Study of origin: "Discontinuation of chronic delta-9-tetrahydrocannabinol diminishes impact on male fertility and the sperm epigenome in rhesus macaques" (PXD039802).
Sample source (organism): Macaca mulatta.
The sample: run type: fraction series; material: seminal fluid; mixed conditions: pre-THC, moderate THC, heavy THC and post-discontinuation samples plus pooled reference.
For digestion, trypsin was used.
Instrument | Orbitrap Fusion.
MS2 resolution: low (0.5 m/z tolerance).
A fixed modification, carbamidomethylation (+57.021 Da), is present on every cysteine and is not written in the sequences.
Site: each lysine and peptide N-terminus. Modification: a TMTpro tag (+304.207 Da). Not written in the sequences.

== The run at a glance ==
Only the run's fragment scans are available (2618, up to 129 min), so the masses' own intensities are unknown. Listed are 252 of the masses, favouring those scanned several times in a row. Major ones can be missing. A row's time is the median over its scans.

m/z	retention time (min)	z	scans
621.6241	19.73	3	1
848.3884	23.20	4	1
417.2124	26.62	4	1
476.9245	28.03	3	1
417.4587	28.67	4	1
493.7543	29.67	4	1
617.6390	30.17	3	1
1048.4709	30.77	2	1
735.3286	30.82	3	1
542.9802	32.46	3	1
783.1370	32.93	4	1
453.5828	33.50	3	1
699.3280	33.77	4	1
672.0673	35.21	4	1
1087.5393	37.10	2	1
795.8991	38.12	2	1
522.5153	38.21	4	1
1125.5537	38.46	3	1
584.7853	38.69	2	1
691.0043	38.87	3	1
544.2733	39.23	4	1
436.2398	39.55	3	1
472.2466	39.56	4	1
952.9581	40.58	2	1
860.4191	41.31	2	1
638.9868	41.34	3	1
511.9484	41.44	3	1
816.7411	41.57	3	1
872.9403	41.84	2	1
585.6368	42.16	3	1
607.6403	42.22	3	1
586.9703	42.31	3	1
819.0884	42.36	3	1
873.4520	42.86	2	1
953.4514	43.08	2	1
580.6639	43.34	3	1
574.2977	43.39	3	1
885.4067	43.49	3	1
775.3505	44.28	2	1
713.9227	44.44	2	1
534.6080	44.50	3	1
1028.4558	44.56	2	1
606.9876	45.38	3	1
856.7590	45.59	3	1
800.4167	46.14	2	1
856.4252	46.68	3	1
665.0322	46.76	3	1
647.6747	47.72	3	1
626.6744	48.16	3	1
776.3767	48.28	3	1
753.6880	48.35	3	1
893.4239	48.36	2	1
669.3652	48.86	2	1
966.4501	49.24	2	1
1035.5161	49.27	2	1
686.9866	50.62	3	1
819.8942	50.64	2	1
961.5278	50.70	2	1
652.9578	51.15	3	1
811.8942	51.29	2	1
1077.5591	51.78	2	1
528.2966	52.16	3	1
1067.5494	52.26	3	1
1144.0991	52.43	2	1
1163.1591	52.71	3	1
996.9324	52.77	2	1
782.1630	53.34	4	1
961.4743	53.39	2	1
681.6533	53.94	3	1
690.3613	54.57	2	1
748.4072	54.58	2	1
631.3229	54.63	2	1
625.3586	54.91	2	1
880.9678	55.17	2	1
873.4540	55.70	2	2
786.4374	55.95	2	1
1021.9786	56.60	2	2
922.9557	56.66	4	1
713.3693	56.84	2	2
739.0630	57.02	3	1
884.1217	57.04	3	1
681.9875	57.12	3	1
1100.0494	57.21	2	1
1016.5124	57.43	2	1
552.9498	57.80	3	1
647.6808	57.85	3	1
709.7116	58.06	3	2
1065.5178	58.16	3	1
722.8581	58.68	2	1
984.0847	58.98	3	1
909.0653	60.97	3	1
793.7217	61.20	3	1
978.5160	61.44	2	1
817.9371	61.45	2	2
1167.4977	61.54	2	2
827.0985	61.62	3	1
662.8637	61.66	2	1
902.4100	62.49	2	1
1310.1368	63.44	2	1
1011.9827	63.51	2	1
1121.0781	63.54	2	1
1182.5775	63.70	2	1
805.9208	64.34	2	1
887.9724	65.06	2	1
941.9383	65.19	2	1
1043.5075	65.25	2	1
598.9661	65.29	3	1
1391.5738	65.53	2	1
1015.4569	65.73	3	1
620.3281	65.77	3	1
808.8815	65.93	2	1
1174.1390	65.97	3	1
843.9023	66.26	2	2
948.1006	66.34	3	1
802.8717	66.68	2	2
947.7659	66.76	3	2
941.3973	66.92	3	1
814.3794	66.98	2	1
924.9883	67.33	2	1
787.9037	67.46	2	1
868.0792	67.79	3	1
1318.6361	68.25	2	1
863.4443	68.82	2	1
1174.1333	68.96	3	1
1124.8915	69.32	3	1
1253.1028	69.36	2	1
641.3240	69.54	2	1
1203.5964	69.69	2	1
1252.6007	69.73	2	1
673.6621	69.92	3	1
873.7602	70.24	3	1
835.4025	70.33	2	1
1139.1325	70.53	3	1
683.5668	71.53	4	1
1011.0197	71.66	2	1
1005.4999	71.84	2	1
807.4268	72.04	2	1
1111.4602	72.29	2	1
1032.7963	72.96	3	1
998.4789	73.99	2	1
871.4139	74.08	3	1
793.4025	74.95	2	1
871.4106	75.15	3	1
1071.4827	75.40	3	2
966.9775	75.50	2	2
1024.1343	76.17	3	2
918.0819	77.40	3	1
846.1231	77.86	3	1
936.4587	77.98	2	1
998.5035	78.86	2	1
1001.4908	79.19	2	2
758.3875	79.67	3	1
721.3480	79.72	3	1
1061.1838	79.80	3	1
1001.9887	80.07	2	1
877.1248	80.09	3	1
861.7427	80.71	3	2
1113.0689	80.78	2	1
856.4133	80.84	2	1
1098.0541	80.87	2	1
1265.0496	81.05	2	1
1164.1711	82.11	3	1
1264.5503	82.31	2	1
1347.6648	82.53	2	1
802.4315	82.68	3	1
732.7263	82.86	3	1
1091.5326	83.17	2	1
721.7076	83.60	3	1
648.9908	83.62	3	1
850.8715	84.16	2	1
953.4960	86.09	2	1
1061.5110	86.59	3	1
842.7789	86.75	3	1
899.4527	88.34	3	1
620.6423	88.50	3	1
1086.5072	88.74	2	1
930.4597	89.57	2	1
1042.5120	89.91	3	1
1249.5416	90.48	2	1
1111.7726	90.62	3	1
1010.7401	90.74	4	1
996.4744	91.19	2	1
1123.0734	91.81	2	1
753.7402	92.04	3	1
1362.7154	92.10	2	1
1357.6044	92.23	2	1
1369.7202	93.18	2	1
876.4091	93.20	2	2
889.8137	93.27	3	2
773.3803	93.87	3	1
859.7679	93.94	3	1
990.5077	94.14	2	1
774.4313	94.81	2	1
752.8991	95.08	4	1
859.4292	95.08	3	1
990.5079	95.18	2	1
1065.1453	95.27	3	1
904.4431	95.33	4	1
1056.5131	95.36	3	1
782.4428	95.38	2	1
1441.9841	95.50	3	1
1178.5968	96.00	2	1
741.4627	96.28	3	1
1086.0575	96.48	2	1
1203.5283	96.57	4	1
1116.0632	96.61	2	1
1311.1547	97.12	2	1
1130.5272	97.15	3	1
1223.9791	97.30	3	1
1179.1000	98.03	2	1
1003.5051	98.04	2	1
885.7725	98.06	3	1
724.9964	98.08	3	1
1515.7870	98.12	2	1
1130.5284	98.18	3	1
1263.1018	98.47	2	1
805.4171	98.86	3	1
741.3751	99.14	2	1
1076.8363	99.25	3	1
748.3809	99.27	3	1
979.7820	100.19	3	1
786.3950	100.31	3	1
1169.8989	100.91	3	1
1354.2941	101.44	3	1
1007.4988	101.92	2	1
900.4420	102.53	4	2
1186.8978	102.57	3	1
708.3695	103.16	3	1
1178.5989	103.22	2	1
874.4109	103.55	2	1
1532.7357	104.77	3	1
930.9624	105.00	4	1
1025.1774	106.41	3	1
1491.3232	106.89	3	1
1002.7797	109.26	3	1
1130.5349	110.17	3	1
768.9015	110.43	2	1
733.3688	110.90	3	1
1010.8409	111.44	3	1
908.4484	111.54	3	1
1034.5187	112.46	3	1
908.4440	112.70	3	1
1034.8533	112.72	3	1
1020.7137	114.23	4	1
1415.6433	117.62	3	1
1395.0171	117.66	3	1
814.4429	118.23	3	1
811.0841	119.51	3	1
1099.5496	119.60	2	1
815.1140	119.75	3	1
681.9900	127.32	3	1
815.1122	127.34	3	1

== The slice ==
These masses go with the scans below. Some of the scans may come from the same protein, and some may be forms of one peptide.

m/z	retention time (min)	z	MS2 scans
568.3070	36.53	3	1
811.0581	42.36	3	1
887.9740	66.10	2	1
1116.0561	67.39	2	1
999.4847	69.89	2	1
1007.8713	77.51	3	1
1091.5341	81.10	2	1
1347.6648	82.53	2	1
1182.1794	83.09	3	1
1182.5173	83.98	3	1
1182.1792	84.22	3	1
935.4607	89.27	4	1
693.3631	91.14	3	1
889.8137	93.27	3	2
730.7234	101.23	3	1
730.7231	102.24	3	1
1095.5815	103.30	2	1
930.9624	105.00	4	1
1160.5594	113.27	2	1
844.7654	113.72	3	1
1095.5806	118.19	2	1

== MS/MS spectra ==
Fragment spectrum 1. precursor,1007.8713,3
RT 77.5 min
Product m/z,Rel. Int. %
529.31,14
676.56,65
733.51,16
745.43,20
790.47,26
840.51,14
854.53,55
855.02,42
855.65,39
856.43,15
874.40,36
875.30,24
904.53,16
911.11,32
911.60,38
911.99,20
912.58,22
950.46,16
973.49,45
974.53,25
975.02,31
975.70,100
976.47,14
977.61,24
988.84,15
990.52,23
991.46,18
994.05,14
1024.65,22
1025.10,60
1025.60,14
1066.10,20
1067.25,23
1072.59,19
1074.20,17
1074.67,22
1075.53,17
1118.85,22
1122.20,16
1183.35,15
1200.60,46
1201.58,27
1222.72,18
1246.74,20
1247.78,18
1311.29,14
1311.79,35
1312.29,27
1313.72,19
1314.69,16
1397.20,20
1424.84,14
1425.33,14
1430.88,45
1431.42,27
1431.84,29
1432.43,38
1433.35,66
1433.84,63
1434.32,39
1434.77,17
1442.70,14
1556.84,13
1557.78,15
ID: QVEKEEINEIQVVSEEEPQR at M+1 (confidence 0.35); or QVEKEEIN(+0.98)EIQVVSEEEPQR (confidence 0.30); or Q(+0.98)VEKEEINEIQVVSEEEPQR (confidence 0.15)
Protein: Golgi membrane protein 1 (GOLM1, F7FX41), if the peptide is right
Assignments (best match): 529.31 = y4 | 676.56 = b6++ | 854.53 = b9++ | 874.40 = y7 | 875.30 = y7 isotope | 911.11 = b10++ | 973.49 = y8 | 974.53 = y8 isotope | 975.02 = b11++ | 1024.65 = b12++ | 1072.59 = y9 | 1074.20 = b13++ | 1200.60 = y10 | 1201.58 = y10 isotope | 1222.72 = b5 | 1246.74 = b16++ | 1311.29 = b17++ | 1313.72 = y11 | 1314.69 = y11 isotope | 1442.70 = y12 | 1556.84 = y13 | 1557.78 = y13 isotope

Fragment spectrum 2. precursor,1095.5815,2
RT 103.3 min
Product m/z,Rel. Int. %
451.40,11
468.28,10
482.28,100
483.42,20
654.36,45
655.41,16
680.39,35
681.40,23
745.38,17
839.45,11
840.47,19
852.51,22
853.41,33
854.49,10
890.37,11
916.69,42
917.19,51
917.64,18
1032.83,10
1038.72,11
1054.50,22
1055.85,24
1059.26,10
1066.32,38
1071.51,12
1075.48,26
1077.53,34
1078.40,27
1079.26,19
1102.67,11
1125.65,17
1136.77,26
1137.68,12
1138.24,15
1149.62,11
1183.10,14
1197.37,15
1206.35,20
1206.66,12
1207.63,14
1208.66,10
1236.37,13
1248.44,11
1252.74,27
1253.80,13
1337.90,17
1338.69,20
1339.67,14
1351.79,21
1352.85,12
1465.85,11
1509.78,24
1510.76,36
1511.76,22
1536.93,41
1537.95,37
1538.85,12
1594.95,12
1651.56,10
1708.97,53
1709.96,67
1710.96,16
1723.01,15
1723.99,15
ID: YADGEVDVVVLEDPLPR (confidence 0.99)
Protein: Amine oxidase (EGK_14339, G7MNG0)
Assignments: 468.28 = b1 | 482.28 = y4 | 483.42 = y4 isotope | 654.36 = b3 | 655.41 = b3 isotope | 839.45 = y7 | 840.47 = b5 | 1054.50 = b7 | 1125.65 = a8 | 1136.77 = y10 | 1137.68 = y10 isotope | 1252.74 = b9 | 1253.80 = b9 isotope | 1351.79 = b10 | 1352.85 = b10 isotope | 1536.93 = y14 | 1537.95 = y14 isotope | 1708.97 = b13 | 1709.96 = b13 isotope | 1723.01 = y16 | 1723.99 = y16 isotope

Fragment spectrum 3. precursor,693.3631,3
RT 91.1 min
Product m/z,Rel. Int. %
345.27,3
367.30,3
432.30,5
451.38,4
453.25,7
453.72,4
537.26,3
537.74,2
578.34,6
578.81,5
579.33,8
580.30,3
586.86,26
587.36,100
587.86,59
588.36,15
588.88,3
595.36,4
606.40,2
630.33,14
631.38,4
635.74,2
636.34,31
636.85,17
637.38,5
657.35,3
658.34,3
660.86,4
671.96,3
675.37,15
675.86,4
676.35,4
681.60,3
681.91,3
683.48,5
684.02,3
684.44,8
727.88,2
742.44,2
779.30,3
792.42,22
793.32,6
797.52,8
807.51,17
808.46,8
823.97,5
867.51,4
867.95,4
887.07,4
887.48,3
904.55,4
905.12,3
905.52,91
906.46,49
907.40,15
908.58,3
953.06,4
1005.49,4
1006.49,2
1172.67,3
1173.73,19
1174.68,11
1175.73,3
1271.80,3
ID: GDEEGIPAVVIDM(+15.99)SGLR (confidence 0.99)
Protein: Lymphocyte cytosolic protein 1 (LCP1, F7HQU5)
Assignments: 345.27 = y3 | 432.30 = y4 | 579.33 = y5 | 580.30 = y5 isotope | 586.86 = b9++ | 606.40 = b3 | 636.34 = b10++ | 792.42 = b5 | 793.32 = b5 isotope | 807.51 = y7 | 808.46 = y7 isotope | 823.97 = b13++ | 867.51 = b14++ | 905.52 = b6 | 1005.49 = y9 | 1006.49 = y9 isotope | 1172.67 = b9 | 1173.73 = y11 | 1174.68 = y11 isotope | 1271.80 = b10

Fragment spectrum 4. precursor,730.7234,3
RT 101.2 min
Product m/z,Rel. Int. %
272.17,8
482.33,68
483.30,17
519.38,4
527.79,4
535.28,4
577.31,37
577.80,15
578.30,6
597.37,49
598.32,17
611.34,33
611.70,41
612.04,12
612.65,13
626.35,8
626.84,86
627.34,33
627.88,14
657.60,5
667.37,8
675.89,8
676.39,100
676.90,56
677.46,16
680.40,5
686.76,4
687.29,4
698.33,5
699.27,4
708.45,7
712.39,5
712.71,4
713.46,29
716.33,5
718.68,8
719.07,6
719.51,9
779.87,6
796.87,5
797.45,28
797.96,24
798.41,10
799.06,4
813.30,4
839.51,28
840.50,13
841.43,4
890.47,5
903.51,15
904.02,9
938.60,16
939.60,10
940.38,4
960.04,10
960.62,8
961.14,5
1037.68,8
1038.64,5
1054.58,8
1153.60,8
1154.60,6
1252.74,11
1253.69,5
The same neutral mass as scan 2, in a different charge state, but 2 min earlier. Shared peaks include scan 2's b7, b9, y4 and y7.
ID: YADGEVDVVVLEDPLPR (confidence 0.99)
Protein: Amine oxidase (EGK_14339, G7MNG0)
Assignments: 272.17 = y2 | 482.33 = y4 | 483.30 = y4 isotope | 519.38 = y9++ | 577.31 = b8++ | 597.37 = y5 | 598.32 = y5 isotope | 626.84 = b9++ or y11++ | 675.89 = y12++ | 708.45 = y6-H2O | 797.45 = b12++ | 839.51 = y7 | 903.51 = b14++ | 938.60 = y8 | 960.04 = b15++ | 1037.68 = y9 | 1038.64 = y9 isotope | 1054.58 = b7 | 1153.60 = b8 | 1154.60 = b8 isotope | 1252.74 = b9 | 1253.69 = b9 isotope

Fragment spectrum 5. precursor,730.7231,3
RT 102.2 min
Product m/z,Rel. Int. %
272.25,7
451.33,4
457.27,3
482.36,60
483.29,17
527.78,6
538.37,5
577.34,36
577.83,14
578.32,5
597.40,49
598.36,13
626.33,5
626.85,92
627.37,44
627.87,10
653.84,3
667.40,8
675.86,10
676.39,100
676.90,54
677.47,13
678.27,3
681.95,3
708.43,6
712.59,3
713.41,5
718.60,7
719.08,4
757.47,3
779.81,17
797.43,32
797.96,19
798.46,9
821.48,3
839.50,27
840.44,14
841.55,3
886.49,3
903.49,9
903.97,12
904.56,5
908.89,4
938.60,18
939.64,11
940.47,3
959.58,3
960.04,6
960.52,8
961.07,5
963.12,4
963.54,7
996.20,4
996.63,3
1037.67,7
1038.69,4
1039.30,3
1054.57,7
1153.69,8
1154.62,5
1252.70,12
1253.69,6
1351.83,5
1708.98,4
Same precursor as scan 4. Recurring here: that scan's b15++, y2, y4, y5, y7, y8, y9 and y12++.
ID: YADGEVDVVVLEDPLPR (confidence 0.99)
Protein: Amine oxidase (EGK_14339, G7MNG0)
Assignments: 272.25 = y2 | 482.36 = y4 | 483.29 = y4 isotope | 577.34 = b8++ | 597.40 = y5 | 598.36 = y5 isotope | 675.86 = y12++ | 708.43 = y6-H2O | 797.43 = b12++ | 821.48 = y7-H2O | 839.50 = y7 | 903.49 = b14++ | 938.60 = y8 | 939.64 = y8 isotope | 960.04 = b15++ | 1037.67 = y9 | 1038.69 = y9 isotope | 1054.57 = b7 | 1153.69 = b8 | 1154.62 = b8 isotope | 1252.70 = b9 | 1253.69 = b9 isotope | 1351.83 = b10 | 1708.98 = b13

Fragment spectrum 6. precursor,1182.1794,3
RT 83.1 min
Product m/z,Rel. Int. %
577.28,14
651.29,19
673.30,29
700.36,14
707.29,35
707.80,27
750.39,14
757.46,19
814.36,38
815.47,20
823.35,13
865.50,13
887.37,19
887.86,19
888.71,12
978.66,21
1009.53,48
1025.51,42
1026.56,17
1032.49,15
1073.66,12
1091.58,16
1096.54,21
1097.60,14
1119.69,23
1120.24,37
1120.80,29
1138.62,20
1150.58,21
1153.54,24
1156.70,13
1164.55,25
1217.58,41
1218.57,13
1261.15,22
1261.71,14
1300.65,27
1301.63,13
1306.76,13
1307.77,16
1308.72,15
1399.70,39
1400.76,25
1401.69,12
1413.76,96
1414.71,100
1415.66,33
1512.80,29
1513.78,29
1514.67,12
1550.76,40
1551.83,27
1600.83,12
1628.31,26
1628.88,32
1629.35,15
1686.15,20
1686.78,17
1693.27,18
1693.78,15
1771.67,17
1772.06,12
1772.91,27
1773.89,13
ID: EGCVCDAGFVLSGDTCVPVGQCGCLHDDR (confidence 0.99)
Protein: VWFD domain-containing protein (F7GIC0)
Assignments: 651.29 = b3 | 707.29 = y12++ | 750.39 = b4 | 815.47 = y6 | 887.37 = y15++ | 1025.51 = b6 | 1026.56 = b6 isotope | 1032.49 = y8 | 1073.66 = y19++ | 1096.54 = b7 | 1097.60 = b7 isotope | 1153.54 = b8 | 1164.55 = b19++ | 1217.58 = y10 | 1218.57 = y10 isotope | 1300.65 = b9 | 1301.63 = b9 isotope | 1399.70 = b10 | 1400.76 = b10 isotope | 1413.76 = y12 | 1414.71 = y12 isotope | 1512.80 = b11 or y13 | 1628.31 = b27++

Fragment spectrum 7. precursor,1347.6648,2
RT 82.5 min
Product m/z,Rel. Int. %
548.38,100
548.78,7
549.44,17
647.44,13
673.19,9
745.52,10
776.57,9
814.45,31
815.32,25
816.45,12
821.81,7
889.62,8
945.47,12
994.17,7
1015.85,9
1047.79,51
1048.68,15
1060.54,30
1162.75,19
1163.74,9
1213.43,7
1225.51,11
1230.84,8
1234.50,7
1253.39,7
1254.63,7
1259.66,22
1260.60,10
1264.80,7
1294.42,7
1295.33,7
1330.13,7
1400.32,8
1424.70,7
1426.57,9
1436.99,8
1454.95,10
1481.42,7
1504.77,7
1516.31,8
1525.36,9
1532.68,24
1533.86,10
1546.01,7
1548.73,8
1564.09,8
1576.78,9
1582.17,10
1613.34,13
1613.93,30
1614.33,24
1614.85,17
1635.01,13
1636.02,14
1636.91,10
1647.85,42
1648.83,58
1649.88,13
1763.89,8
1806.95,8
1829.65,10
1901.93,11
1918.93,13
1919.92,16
ID: CSYTEDAQCIDGTIEVPK (confidence 0.99)
Protein: Beta-2-glycoprotein 1 (APOH, F6UM69)
Assignments: 548.38 = y2 | 647.44 = y3 | 776.57 = y4 | 816.45 = b4 | 889.62 = y5 | 945.47 = b5 | 1047.79 = y7 | 1048.68 = y7 isotope | 1060.54 = b6 | 1162.75 = y8 | 1163.74 = y8 isotope | 1259.66 = b8 | 1260.60 = b8 isotope | 1504.77 = a10 | 1532.68 = b10 | 1533.86 = b10 isotope | 1546.01 = y11-H2O | 1564.09 = y11 | 1635.01 = y12 | 1636.02 = y12 isotope | 1647.85 = b11 | 1901.93 = b14-NH3 | 1918.93 = b14 | 1919.92 = b14 isotope

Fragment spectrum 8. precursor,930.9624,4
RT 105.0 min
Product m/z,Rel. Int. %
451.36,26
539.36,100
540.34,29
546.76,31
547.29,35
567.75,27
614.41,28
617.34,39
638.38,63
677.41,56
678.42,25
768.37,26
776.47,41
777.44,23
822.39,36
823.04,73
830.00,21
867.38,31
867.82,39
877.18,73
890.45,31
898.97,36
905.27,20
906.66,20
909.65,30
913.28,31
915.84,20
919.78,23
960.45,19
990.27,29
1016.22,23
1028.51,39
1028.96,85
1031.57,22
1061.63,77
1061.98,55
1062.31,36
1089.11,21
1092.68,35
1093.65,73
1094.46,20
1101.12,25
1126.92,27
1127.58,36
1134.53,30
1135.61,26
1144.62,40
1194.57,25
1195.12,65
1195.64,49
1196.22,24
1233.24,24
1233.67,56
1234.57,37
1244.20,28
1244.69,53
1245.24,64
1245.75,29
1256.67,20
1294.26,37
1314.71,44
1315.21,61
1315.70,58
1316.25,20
ID: unassigned

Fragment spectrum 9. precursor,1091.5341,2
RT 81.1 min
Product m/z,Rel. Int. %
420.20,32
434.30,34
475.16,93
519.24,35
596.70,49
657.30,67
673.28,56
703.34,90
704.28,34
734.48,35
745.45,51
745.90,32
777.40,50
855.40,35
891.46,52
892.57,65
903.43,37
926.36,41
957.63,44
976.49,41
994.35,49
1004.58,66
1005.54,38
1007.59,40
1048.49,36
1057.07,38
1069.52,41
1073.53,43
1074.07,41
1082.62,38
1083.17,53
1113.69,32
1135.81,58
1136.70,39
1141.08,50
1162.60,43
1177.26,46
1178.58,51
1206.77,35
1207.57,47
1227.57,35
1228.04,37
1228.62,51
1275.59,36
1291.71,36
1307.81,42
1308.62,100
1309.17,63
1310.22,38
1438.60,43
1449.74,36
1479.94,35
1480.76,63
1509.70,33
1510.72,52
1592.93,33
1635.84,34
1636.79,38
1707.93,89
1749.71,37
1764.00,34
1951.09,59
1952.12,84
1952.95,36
ID: EITENLMATGDLDQDGR (confidence 0.99)
Protein: Lymphocyte cytosolic protein 1 (LCP1, F7HQU5)
Assignments: 434.30 = b1 | 475.16 = y4 | 519.24 = a2 | 703.34 = y6 | 704.28 = y6 isotope | 777.40 = b4 | 891.46 = b5 | 976.49 = y9 | 1004.58 = b6 | 1005.54 = b6 isotope | 1082.62 = precursor-H2O++ | 1135.81 = b7 | 1136.70 = b7 isotope | 1178.58 = y11 | 1206.77 = b8 | 1291.71 = y12 | 1307.81 = b9 | 1479.94 = b11 | 1592.93 = b12 | 1635.84 = y15 | 1636.79 = y15 isotope | 1707.93 = b13 | 1951.09 = b15 | 1952.12 = b15 isotope

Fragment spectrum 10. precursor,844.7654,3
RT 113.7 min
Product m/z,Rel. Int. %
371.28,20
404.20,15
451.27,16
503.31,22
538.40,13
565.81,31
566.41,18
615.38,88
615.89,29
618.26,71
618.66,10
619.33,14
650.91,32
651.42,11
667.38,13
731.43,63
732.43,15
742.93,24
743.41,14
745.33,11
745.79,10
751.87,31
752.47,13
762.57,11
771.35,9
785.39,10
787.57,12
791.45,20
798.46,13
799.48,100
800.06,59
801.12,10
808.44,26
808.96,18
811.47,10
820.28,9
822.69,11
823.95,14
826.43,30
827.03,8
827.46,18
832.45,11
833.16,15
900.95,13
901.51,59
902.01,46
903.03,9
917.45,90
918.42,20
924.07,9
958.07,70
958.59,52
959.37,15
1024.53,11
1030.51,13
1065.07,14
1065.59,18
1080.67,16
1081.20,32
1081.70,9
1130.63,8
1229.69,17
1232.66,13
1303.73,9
ID: GVSQDPELVADSIWIDVNDR (confidence 0.99)
Protein: Complement C3 (LOC714514, A0A5F7ZKP5)
Assignments: 404.20 = y3 | 503.31 = y4 | 565.81 = b8++ | 615.38 = b9++ | 618.26 = y5 | 650.91 = b10++ | 731.43 = y6 | 732.43 = y6 isotope | 742.93 = b12-H2O++ | 751.87 = b12++ | 791.45 = b5 | 799.48 = b13-H2O++ | 808.44 = b13++ | 901.51 = b14++ | 917.45 = y7 | 918.42 = y7 isotope | 958.07 = b15++ | 1030.51 = y8 | 1065.07 = b17++ | 1130.63 = b8 | 1229.69 = b9 | 1232.66 = y10 | 1303.73 = y11

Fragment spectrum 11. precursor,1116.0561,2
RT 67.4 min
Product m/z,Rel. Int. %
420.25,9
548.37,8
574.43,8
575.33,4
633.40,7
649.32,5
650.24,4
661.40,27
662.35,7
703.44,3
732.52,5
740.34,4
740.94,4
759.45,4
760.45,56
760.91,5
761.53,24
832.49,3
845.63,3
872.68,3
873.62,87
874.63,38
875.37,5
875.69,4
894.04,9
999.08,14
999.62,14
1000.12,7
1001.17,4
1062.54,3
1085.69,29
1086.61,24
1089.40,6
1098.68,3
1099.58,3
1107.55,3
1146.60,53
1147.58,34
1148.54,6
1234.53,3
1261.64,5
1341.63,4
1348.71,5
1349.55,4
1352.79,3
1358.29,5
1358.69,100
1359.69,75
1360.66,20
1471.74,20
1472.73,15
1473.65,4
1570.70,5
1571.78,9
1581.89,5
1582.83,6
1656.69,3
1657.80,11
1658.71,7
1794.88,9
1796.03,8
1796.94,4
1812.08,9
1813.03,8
ID: DQLVIPDGQEEEQEAAR (confidence 0.99)
Protein: Golgi membrane protein 1 (GOLM1, F7FX41)
Assignments: 420.25 = b1 | 548.37 = b2 | 574.43 = y5 | 575.33 = y5 isotope | 633.40 = a3 | 661.40 = b3 | 662.35 = b3 isotope | 703.44 = y6 | 732.52 = a4 | 760.45 = b4 | 832.49 = y7 | 845.63 = a5 | 873.62 = b5 | 874.63 = b5 isotope | 1085.69 = b7 | 1086.61 = b7 isotope | 1089.40 = y9 | 1146.60 = y10 | 1147.58 = y10 isotope | 1261.64 = y11 | 1341.63 = y12-NH3 | 1358.69 = y12 | 1359.69 = y12 isotope | 1471.74 = y13 | 1472.73 = y13 isotope | 1570.70 = y14 | 1657.80 = b12 | 1658.71 = b12 isotope | 1794.88 = y16-NH3 | 1796.03 = y16-NH3 isotope | 1812.08 = y16 | 1813.03 = y16 isotope

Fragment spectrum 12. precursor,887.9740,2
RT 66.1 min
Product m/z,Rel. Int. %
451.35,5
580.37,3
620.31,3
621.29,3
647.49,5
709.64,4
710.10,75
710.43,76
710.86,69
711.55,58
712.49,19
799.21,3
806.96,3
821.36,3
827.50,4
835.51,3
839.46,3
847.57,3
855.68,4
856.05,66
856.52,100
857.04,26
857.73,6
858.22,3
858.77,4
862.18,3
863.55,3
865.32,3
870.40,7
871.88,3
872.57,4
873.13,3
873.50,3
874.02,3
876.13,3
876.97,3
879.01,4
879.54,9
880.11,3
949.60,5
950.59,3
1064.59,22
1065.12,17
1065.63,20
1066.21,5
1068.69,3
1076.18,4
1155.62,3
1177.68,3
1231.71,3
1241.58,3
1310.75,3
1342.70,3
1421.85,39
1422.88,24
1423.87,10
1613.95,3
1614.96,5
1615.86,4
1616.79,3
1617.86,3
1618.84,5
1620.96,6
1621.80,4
ID: EGESLEDLM(+15.99)K (confidence 0.90)
Protein: Lymphocyte cytosolic protein 1 (LCP1, F7HQU5)
Assignments: 451.35 = y1 | 580.37 = y2-H2O | 620.31 = b3 | 879.01 = precursor-H2O++ | 949.60 = b6 | 950.59 = b6 isotope | 1064.59 = b7 | 1068.69 = y6 | 1155.62 = y7 | 1177.68 = b8

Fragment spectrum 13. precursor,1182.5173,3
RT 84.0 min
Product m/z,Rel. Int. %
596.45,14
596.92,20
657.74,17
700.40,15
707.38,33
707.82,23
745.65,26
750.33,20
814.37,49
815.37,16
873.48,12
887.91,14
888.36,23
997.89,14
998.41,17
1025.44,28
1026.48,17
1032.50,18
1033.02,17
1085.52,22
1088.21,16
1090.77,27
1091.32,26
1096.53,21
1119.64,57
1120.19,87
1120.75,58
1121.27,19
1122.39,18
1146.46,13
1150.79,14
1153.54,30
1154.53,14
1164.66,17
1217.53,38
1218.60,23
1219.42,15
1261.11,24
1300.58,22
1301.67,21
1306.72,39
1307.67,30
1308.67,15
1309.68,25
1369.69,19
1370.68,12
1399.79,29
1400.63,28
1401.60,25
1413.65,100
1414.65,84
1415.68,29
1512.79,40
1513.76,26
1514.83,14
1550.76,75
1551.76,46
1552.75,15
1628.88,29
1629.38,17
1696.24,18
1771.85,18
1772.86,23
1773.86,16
ID: EGCVCDAGFVLSGDTCVPVGQCGCLHDDR at M+1 (confidence 0.65); or EGCVCDAGFVLSGDTCVPVGQ(+0.98)CGCLHDDR (confidence 0.20)
A deamidated peptide is hard to tell from a heavier isotope of the unmodified one.
Protein: VWFD domain-containing protein (F7GIC0)
Assignments (best match): 707.38 = y12++ | 750.33 = b4 | 815.37 = y6 | 1025.44 = b6 | 1026.48 = b6 isotope | 1032.50 = y8 | 1096.53 = b7 | 1153.54 = b8 | 1154.53 = b8 isotope | 1164.66 = b19++ | 1217.53 = y10 | 1218.60 = y10 isotope | 1300.58 = b9 | 1301.67 = b9 isotope | 1399.79 = b10 | 1400.63 = b10 isotope | 1413.65 = y12 | 1414.65 = y12 isotope | 1512.79 = b11 or y13 | 1771.85 = b14 | 1772.86 = b14 isotope

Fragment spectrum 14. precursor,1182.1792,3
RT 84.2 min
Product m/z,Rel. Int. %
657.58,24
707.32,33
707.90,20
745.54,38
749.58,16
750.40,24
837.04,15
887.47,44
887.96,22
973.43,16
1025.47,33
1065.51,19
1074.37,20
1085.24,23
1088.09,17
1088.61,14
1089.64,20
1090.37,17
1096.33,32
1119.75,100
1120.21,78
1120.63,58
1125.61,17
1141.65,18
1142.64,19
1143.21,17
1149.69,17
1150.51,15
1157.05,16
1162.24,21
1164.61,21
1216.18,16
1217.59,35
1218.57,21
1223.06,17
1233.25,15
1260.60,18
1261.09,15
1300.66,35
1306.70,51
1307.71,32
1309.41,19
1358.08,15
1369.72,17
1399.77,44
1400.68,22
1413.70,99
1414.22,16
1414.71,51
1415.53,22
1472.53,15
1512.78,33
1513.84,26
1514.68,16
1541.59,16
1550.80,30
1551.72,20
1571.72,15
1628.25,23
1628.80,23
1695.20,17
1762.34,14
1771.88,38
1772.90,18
Same precursor as scan 6. The peaks in common include that scan's b9, b10, b19++, b27++, y10, y12, y12++ and y15++.
ID: EGCVCDAGFVLSGDTCVPVGQCGCLHDDR (confidence 0.90)
Protein: VWFD domain-containing protein (F7GIC0)
Assignments: 707.32 = y12++ | 750.40 = b4 | 837.04 = y14++ | 887.47 = y15++ | 973.43 = y17++ | 1025.47 = b6 | 1125.61 = a8 | 1164.61 = b19++ | 1216.18 = y22-H2O++ | 1217.59 = y10 | 1218.57 = y10 isotope | 1260.60 = y23++ | 1300.66 = b9 | 1399.77 = b10 | 1400.68 = b10 isotope | 1413.70 = y12 | 1512.78 = y13 or b11 | 1628.25 = b27++ | 1771.88 = b14 | 1772.90 = b14 isotope

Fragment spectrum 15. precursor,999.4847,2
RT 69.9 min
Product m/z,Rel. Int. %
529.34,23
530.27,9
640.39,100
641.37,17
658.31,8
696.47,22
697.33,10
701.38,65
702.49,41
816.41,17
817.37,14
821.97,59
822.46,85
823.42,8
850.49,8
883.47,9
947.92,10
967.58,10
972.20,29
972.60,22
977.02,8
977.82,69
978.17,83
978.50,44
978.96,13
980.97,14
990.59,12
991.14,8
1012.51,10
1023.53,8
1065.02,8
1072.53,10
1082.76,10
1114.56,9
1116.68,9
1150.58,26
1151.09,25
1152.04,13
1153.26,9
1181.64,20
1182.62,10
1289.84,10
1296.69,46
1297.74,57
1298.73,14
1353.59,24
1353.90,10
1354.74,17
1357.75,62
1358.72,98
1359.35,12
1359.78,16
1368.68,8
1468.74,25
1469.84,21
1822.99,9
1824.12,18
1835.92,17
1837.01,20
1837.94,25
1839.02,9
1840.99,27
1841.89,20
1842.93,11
ID: no reliable match

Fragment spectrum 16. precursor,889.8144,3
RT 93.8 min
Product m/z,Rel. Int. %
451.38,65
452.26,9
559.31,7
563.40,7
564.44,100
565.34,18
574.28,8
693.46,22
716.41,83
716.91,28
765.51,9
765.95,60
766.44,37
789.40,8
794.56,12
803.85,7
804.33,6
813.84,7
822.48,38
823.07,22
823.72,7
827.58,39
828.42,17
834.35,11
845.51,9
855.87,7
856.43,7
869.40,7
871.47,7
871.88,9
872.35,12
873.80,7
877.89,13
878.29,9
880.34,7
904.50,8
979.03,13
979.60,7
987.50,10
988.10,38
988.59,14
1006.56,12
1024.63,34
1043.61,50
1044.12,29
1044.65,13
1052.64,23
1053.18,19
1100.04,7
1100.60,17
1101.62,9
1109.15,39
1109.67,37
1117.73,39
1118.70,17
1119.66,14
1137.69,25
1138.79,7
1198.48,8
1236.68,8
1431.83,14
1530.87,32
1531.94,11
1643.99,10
ID: VENQENVSNLVIDDTELK (confidence 0.99)
Protein: Adenylyl cyclase-associated protein (CAP1, F7FR05)
Assignments: 451.38 = y1 | 452.26 = y1 isotope | 559.31 = b7++ | 564.44 = y2 | 565.34 = y2 isotope | 693.46 = y3 | 716.41 = b10++ | 765.95 = b11++ | 794.56 = y4 | 822.48 = b12++ | 880.34 = b13++ | 904.50 = b5 | 979.03 = b15-H2O++ | 988.10 = b15++ | 1006.56 = y6-H2O | 1024.63 = y6 | 1043.61 = b16-H2O++ | 1052.64 = b16++ | 1100.04 = b17-H2O++ | 1109.15 = b17++ | 1117.73 = b7 | 1118.70 = b7 isotope | 1137.69 = y7 | 1138.79 = y7 isotope | 1236.68 = y8 | 1431.83 = b10 | 1530.87 = b11 | 1531.94 = b11 isotope | 1643.99 = b12

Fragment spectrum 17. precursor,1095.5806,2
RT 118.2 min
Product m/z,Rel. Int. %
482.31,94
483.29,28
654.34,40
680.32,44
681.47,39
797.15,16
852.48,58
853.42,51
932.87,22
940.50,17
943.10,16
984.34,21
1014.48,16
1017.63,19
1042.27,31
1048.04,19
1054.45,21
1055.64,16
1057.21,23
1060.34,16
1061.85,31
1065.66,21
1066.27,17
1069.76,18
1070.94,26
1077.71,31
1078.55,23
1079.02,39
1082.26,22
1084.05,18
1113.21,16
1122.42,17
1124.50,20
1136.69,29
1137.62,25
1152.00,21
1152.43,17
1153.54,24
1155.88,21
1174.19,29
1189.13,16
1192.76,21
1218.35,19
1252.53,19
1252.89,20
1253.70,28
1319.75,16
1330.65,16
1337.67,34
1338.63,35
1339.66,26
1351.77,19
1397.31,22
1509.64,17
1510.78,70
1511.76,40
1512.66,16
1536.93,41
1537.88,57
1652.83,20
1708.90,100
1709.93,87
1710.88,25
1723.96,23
Same neutral mass as scan 5, in a different charge state, but 16 min later. Shared peaks include scan 5's b7, b8, b9, b10, b13 and y4.
ID: YADGEVDVVVLEDPLPR (confidence 0.90)
Protein: Amine oxidase (EGK_14339, G7MNG0)
Assignments: 482.31 = y4 | 483.29 = y4 isotope | 654.34 = b3 | 1054.45 = b7 | 1055.64 = b7 isotope | 1136.69 = y10 | 1137.62 = y10 isotope | 1153.54 = b8 | 1252.53 = b9 | 1351.77 = b10 | 1536.93 = y14 | 1708.90 = b13 | 1709.93 = b13 isotope

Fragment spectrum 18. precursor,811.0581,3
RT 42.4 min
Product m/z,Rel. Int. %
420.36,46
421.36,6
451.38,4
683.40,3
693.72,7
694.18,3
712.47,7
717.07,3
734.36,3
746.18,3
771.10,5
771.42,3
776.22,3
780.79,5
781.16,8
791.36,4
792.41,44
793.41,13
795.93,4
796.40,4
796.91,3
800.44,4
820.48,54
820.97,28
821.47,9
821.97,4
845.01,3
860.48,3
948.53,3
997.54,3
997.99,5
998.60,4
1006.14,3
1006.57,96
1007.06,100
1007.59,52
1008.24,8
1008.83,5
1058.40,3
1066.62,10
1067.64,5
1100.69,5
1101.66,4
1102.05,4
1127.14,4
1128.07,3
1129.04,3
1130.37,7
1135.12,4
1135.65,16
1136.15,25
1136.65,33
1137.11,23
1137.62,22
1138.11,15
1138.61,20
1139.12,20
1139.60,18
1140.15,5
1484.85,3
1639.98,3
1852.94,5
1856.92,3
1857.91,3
ID: DPCDGVTCRPQETCK (confidence 0.99)
Protein: VWFD domain-containing protein (F7GIC0)
Assignments: 420.36 = b1 | 451.38 = y1 | 712.47 = y3 | 792.41 = b4 | 793.41 = b4 isotope | 795.93 = b11++ | 820.48 = y11++ | 860.48 = b12++ | 948.53 = b6 | 997.54 = y14-H2O++ | 1006.57 = y14++ | 1066.62 = y6 | 1067.64 = y6 isotope | 1639.98 = y11

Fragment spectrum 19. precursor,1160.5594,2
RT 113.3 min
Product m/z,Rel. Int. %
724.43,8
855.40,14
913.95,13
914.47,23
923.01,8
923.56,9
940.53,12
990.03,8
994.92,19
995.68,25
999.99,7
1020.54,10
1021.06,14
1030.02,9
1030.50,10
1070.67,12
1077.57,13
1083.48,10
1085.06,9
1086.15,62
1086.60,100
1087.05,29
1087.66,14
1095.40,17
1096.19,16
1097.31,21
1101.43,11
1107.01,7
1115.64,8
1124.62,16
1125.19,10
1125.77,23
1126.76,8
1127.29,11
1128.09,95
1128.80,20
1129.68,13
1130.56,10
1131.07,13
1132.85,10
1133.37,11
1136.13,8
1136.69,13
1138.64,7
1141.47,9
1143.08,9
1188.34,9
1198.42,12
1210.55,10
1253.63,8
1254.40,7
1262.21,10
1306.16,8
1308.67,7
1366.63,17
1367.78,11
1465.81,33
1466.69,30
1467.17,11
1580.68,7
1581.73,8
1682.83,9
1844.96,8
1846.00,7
ID: unknown

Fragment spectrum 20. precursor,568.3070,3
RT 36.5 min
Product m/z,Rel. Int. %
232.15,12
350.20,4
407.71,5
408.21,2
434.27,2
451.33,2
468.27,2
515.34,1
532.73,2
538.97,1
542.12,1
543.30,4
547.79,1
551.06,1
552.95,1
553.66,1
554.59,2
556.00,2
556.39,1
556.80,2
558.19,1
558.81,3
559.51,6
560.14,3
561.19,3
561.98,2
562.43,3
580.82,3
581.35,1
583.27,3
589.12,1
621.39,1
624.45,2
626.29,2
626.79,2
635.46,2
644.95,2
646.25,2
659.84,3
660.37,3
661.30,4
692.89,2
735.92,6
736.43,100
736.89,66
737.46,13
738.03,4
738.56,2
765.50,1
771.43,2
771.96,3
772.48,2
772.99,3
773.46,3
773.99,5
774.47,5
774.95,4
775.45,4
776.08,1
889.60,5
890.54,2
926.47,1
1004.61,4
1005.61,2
ID: EQVVEDRPVDGR (confidence 0.99)
Protein: Golgi membrane protein 1 (GOLM1, F7FX41)
Assignments: 232.15 = y2 | 350.20 = y6++ | 407.71 = y7++ | 543.30 = y5 | 580.82 = b7++ | 661.30 = b3 | 736.43 = b10++ | 889.60 = b5 | 890.54 = b5 isotope | 1004.61 = b6 | 1005.61 = b6 isotope

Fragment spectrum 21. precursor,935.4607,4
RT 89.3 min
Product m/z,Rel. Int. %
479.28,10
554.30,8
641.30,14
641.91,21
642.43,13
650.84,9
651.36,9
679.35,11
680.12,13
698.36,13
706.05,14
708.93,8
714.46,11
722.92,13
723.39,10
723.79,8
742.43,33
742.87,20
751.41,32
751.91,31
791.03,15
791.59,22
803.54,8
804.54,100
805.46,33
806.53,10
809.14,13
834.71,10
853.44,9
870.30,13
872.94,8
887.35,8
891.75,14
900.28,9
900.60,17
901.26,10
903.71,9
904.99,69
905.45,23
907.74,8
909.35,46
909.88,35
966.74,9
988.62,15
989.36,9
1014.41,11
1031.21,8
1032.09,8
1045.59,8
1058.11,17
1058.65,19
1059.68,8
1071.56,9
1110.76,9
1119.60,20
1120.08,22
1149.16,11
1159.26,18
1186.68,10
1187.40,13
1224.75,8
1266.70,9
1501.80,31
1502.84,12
ID: ELSGLPSGPSAGSGPPPPPPGPPPPPVSTSSGSDESAS (confidence 0.60)
Protein: Adenylyl cyclase-associated protein (CAP1, F7FR05), if the peptide is right
Assignments: 751.41 = b14++ | 804.54 = b5 | 805.46 = b5 isotope | 988.62 = b7 | 1014.41 = y11 | 1045.59 = b8 | 1110.76 = b22-H2O++ or y24-H2O++ | 1119.60 = b22++ | 1159.26 = b23-H2O++ | 1501.80 = y16 or b14

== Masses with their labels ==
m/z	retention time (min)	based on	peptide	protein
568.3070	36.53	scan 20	EQVVEDRPVDGR	GOLM1
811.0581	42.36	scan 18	DPCDGVTCRPQETCK	VWFD domain-containing protein (F7GIC0)
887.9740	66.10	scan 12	EGESLEDLM(+15.99)K	LCP1
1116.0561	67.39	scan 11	DQLVIPDGQEEEQEAAR	GOLM1
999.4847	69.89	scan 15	unknown	-
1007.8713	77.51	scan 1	QVEKEEINEIQVVSEEEPQR at M+1 (only a guess)	GOLM1, if the peptide is right
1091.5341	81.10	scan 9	EITENLMATGDLDQDGR	LCP1
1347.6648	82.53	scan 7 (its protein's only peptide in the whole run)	CSYTEDAQCIDGTIEVPK	APOH (rests on one peptide)
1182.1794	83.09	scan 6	EGCVCDAGFVLSGDTCVPVGQCGCLHDDR	VWFD domain-containing protein (F7GIC0)
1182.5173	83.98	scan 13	EGCVCDAGFVLSGDTCVPVGQCGCLHDDR at M+1 (uncertain)	VWFD domain-containing protein (F7GIC0)
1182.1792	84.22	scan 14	EGCVCDAGFVLSGDTCVPVGQCGCLHDDR	VWFD domain-containing protein (F7GIC0)
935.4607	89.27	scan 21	ELSGLPSGPSAGSGPPPPPPGPPPPPVSTSSGSDESAS (uncertain)	CAP1, if the peptide is right
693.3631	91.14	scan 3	GDEEGIPAVVIDM(+15.99)SGLR	LCP1
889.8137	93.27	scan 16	VENQENVSNLVIDDTELK	CAP1
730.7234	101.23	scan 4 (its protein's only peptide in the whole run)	YADGEVDVVVLEDPLPR	Amine oxidase (G7MNG0) (rests on one peptide)
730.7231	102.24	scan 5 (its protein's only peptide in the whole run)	YADGEVDVVVLEDPLPR	Amine oxidase (G7MNG0) (rests on one peptide)
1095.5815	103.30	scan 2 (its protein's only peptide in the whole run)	YADGEVDVVVLEDPLPR	Amine oxidase (G7MNG0) (rests on one peptide)
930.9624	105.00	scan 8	unknown	-
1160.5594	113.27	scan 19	unknown	-
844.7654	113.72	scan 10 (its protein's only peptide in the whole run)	GVSQDPELVADSIWIDVNDR	Complement C3 (A0A5F7ZKP5) (rests on one peptide)
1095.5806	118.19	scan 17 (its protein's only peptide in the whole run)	YADGEVDVVVLEDPLPR	Amine oxidase (G7MNG0) (rests on one peptide)

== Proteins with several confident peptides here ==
- Scans 3, 9 and 12: 3 peptides of Lymphocyte cytosolic protein 1 (LCP1, F7HQU5). These scans cover residues 52-68, 254-263 and 319-335 of its 636 residues.
- Scans 6, 13, 14 and 18: 2 peptides of VWFD domain-containing protein (F7GIC0). These scans cover residues 49-77 and 512-526 of its 1667 residues.
- Scans 11 and 20: 2 peptides of Golgi membrane protein 1 (GOLM1, F7FX41). These scans cover residues 280-291 and 324-340 of its 404 residues. Scan 1 may belong here too.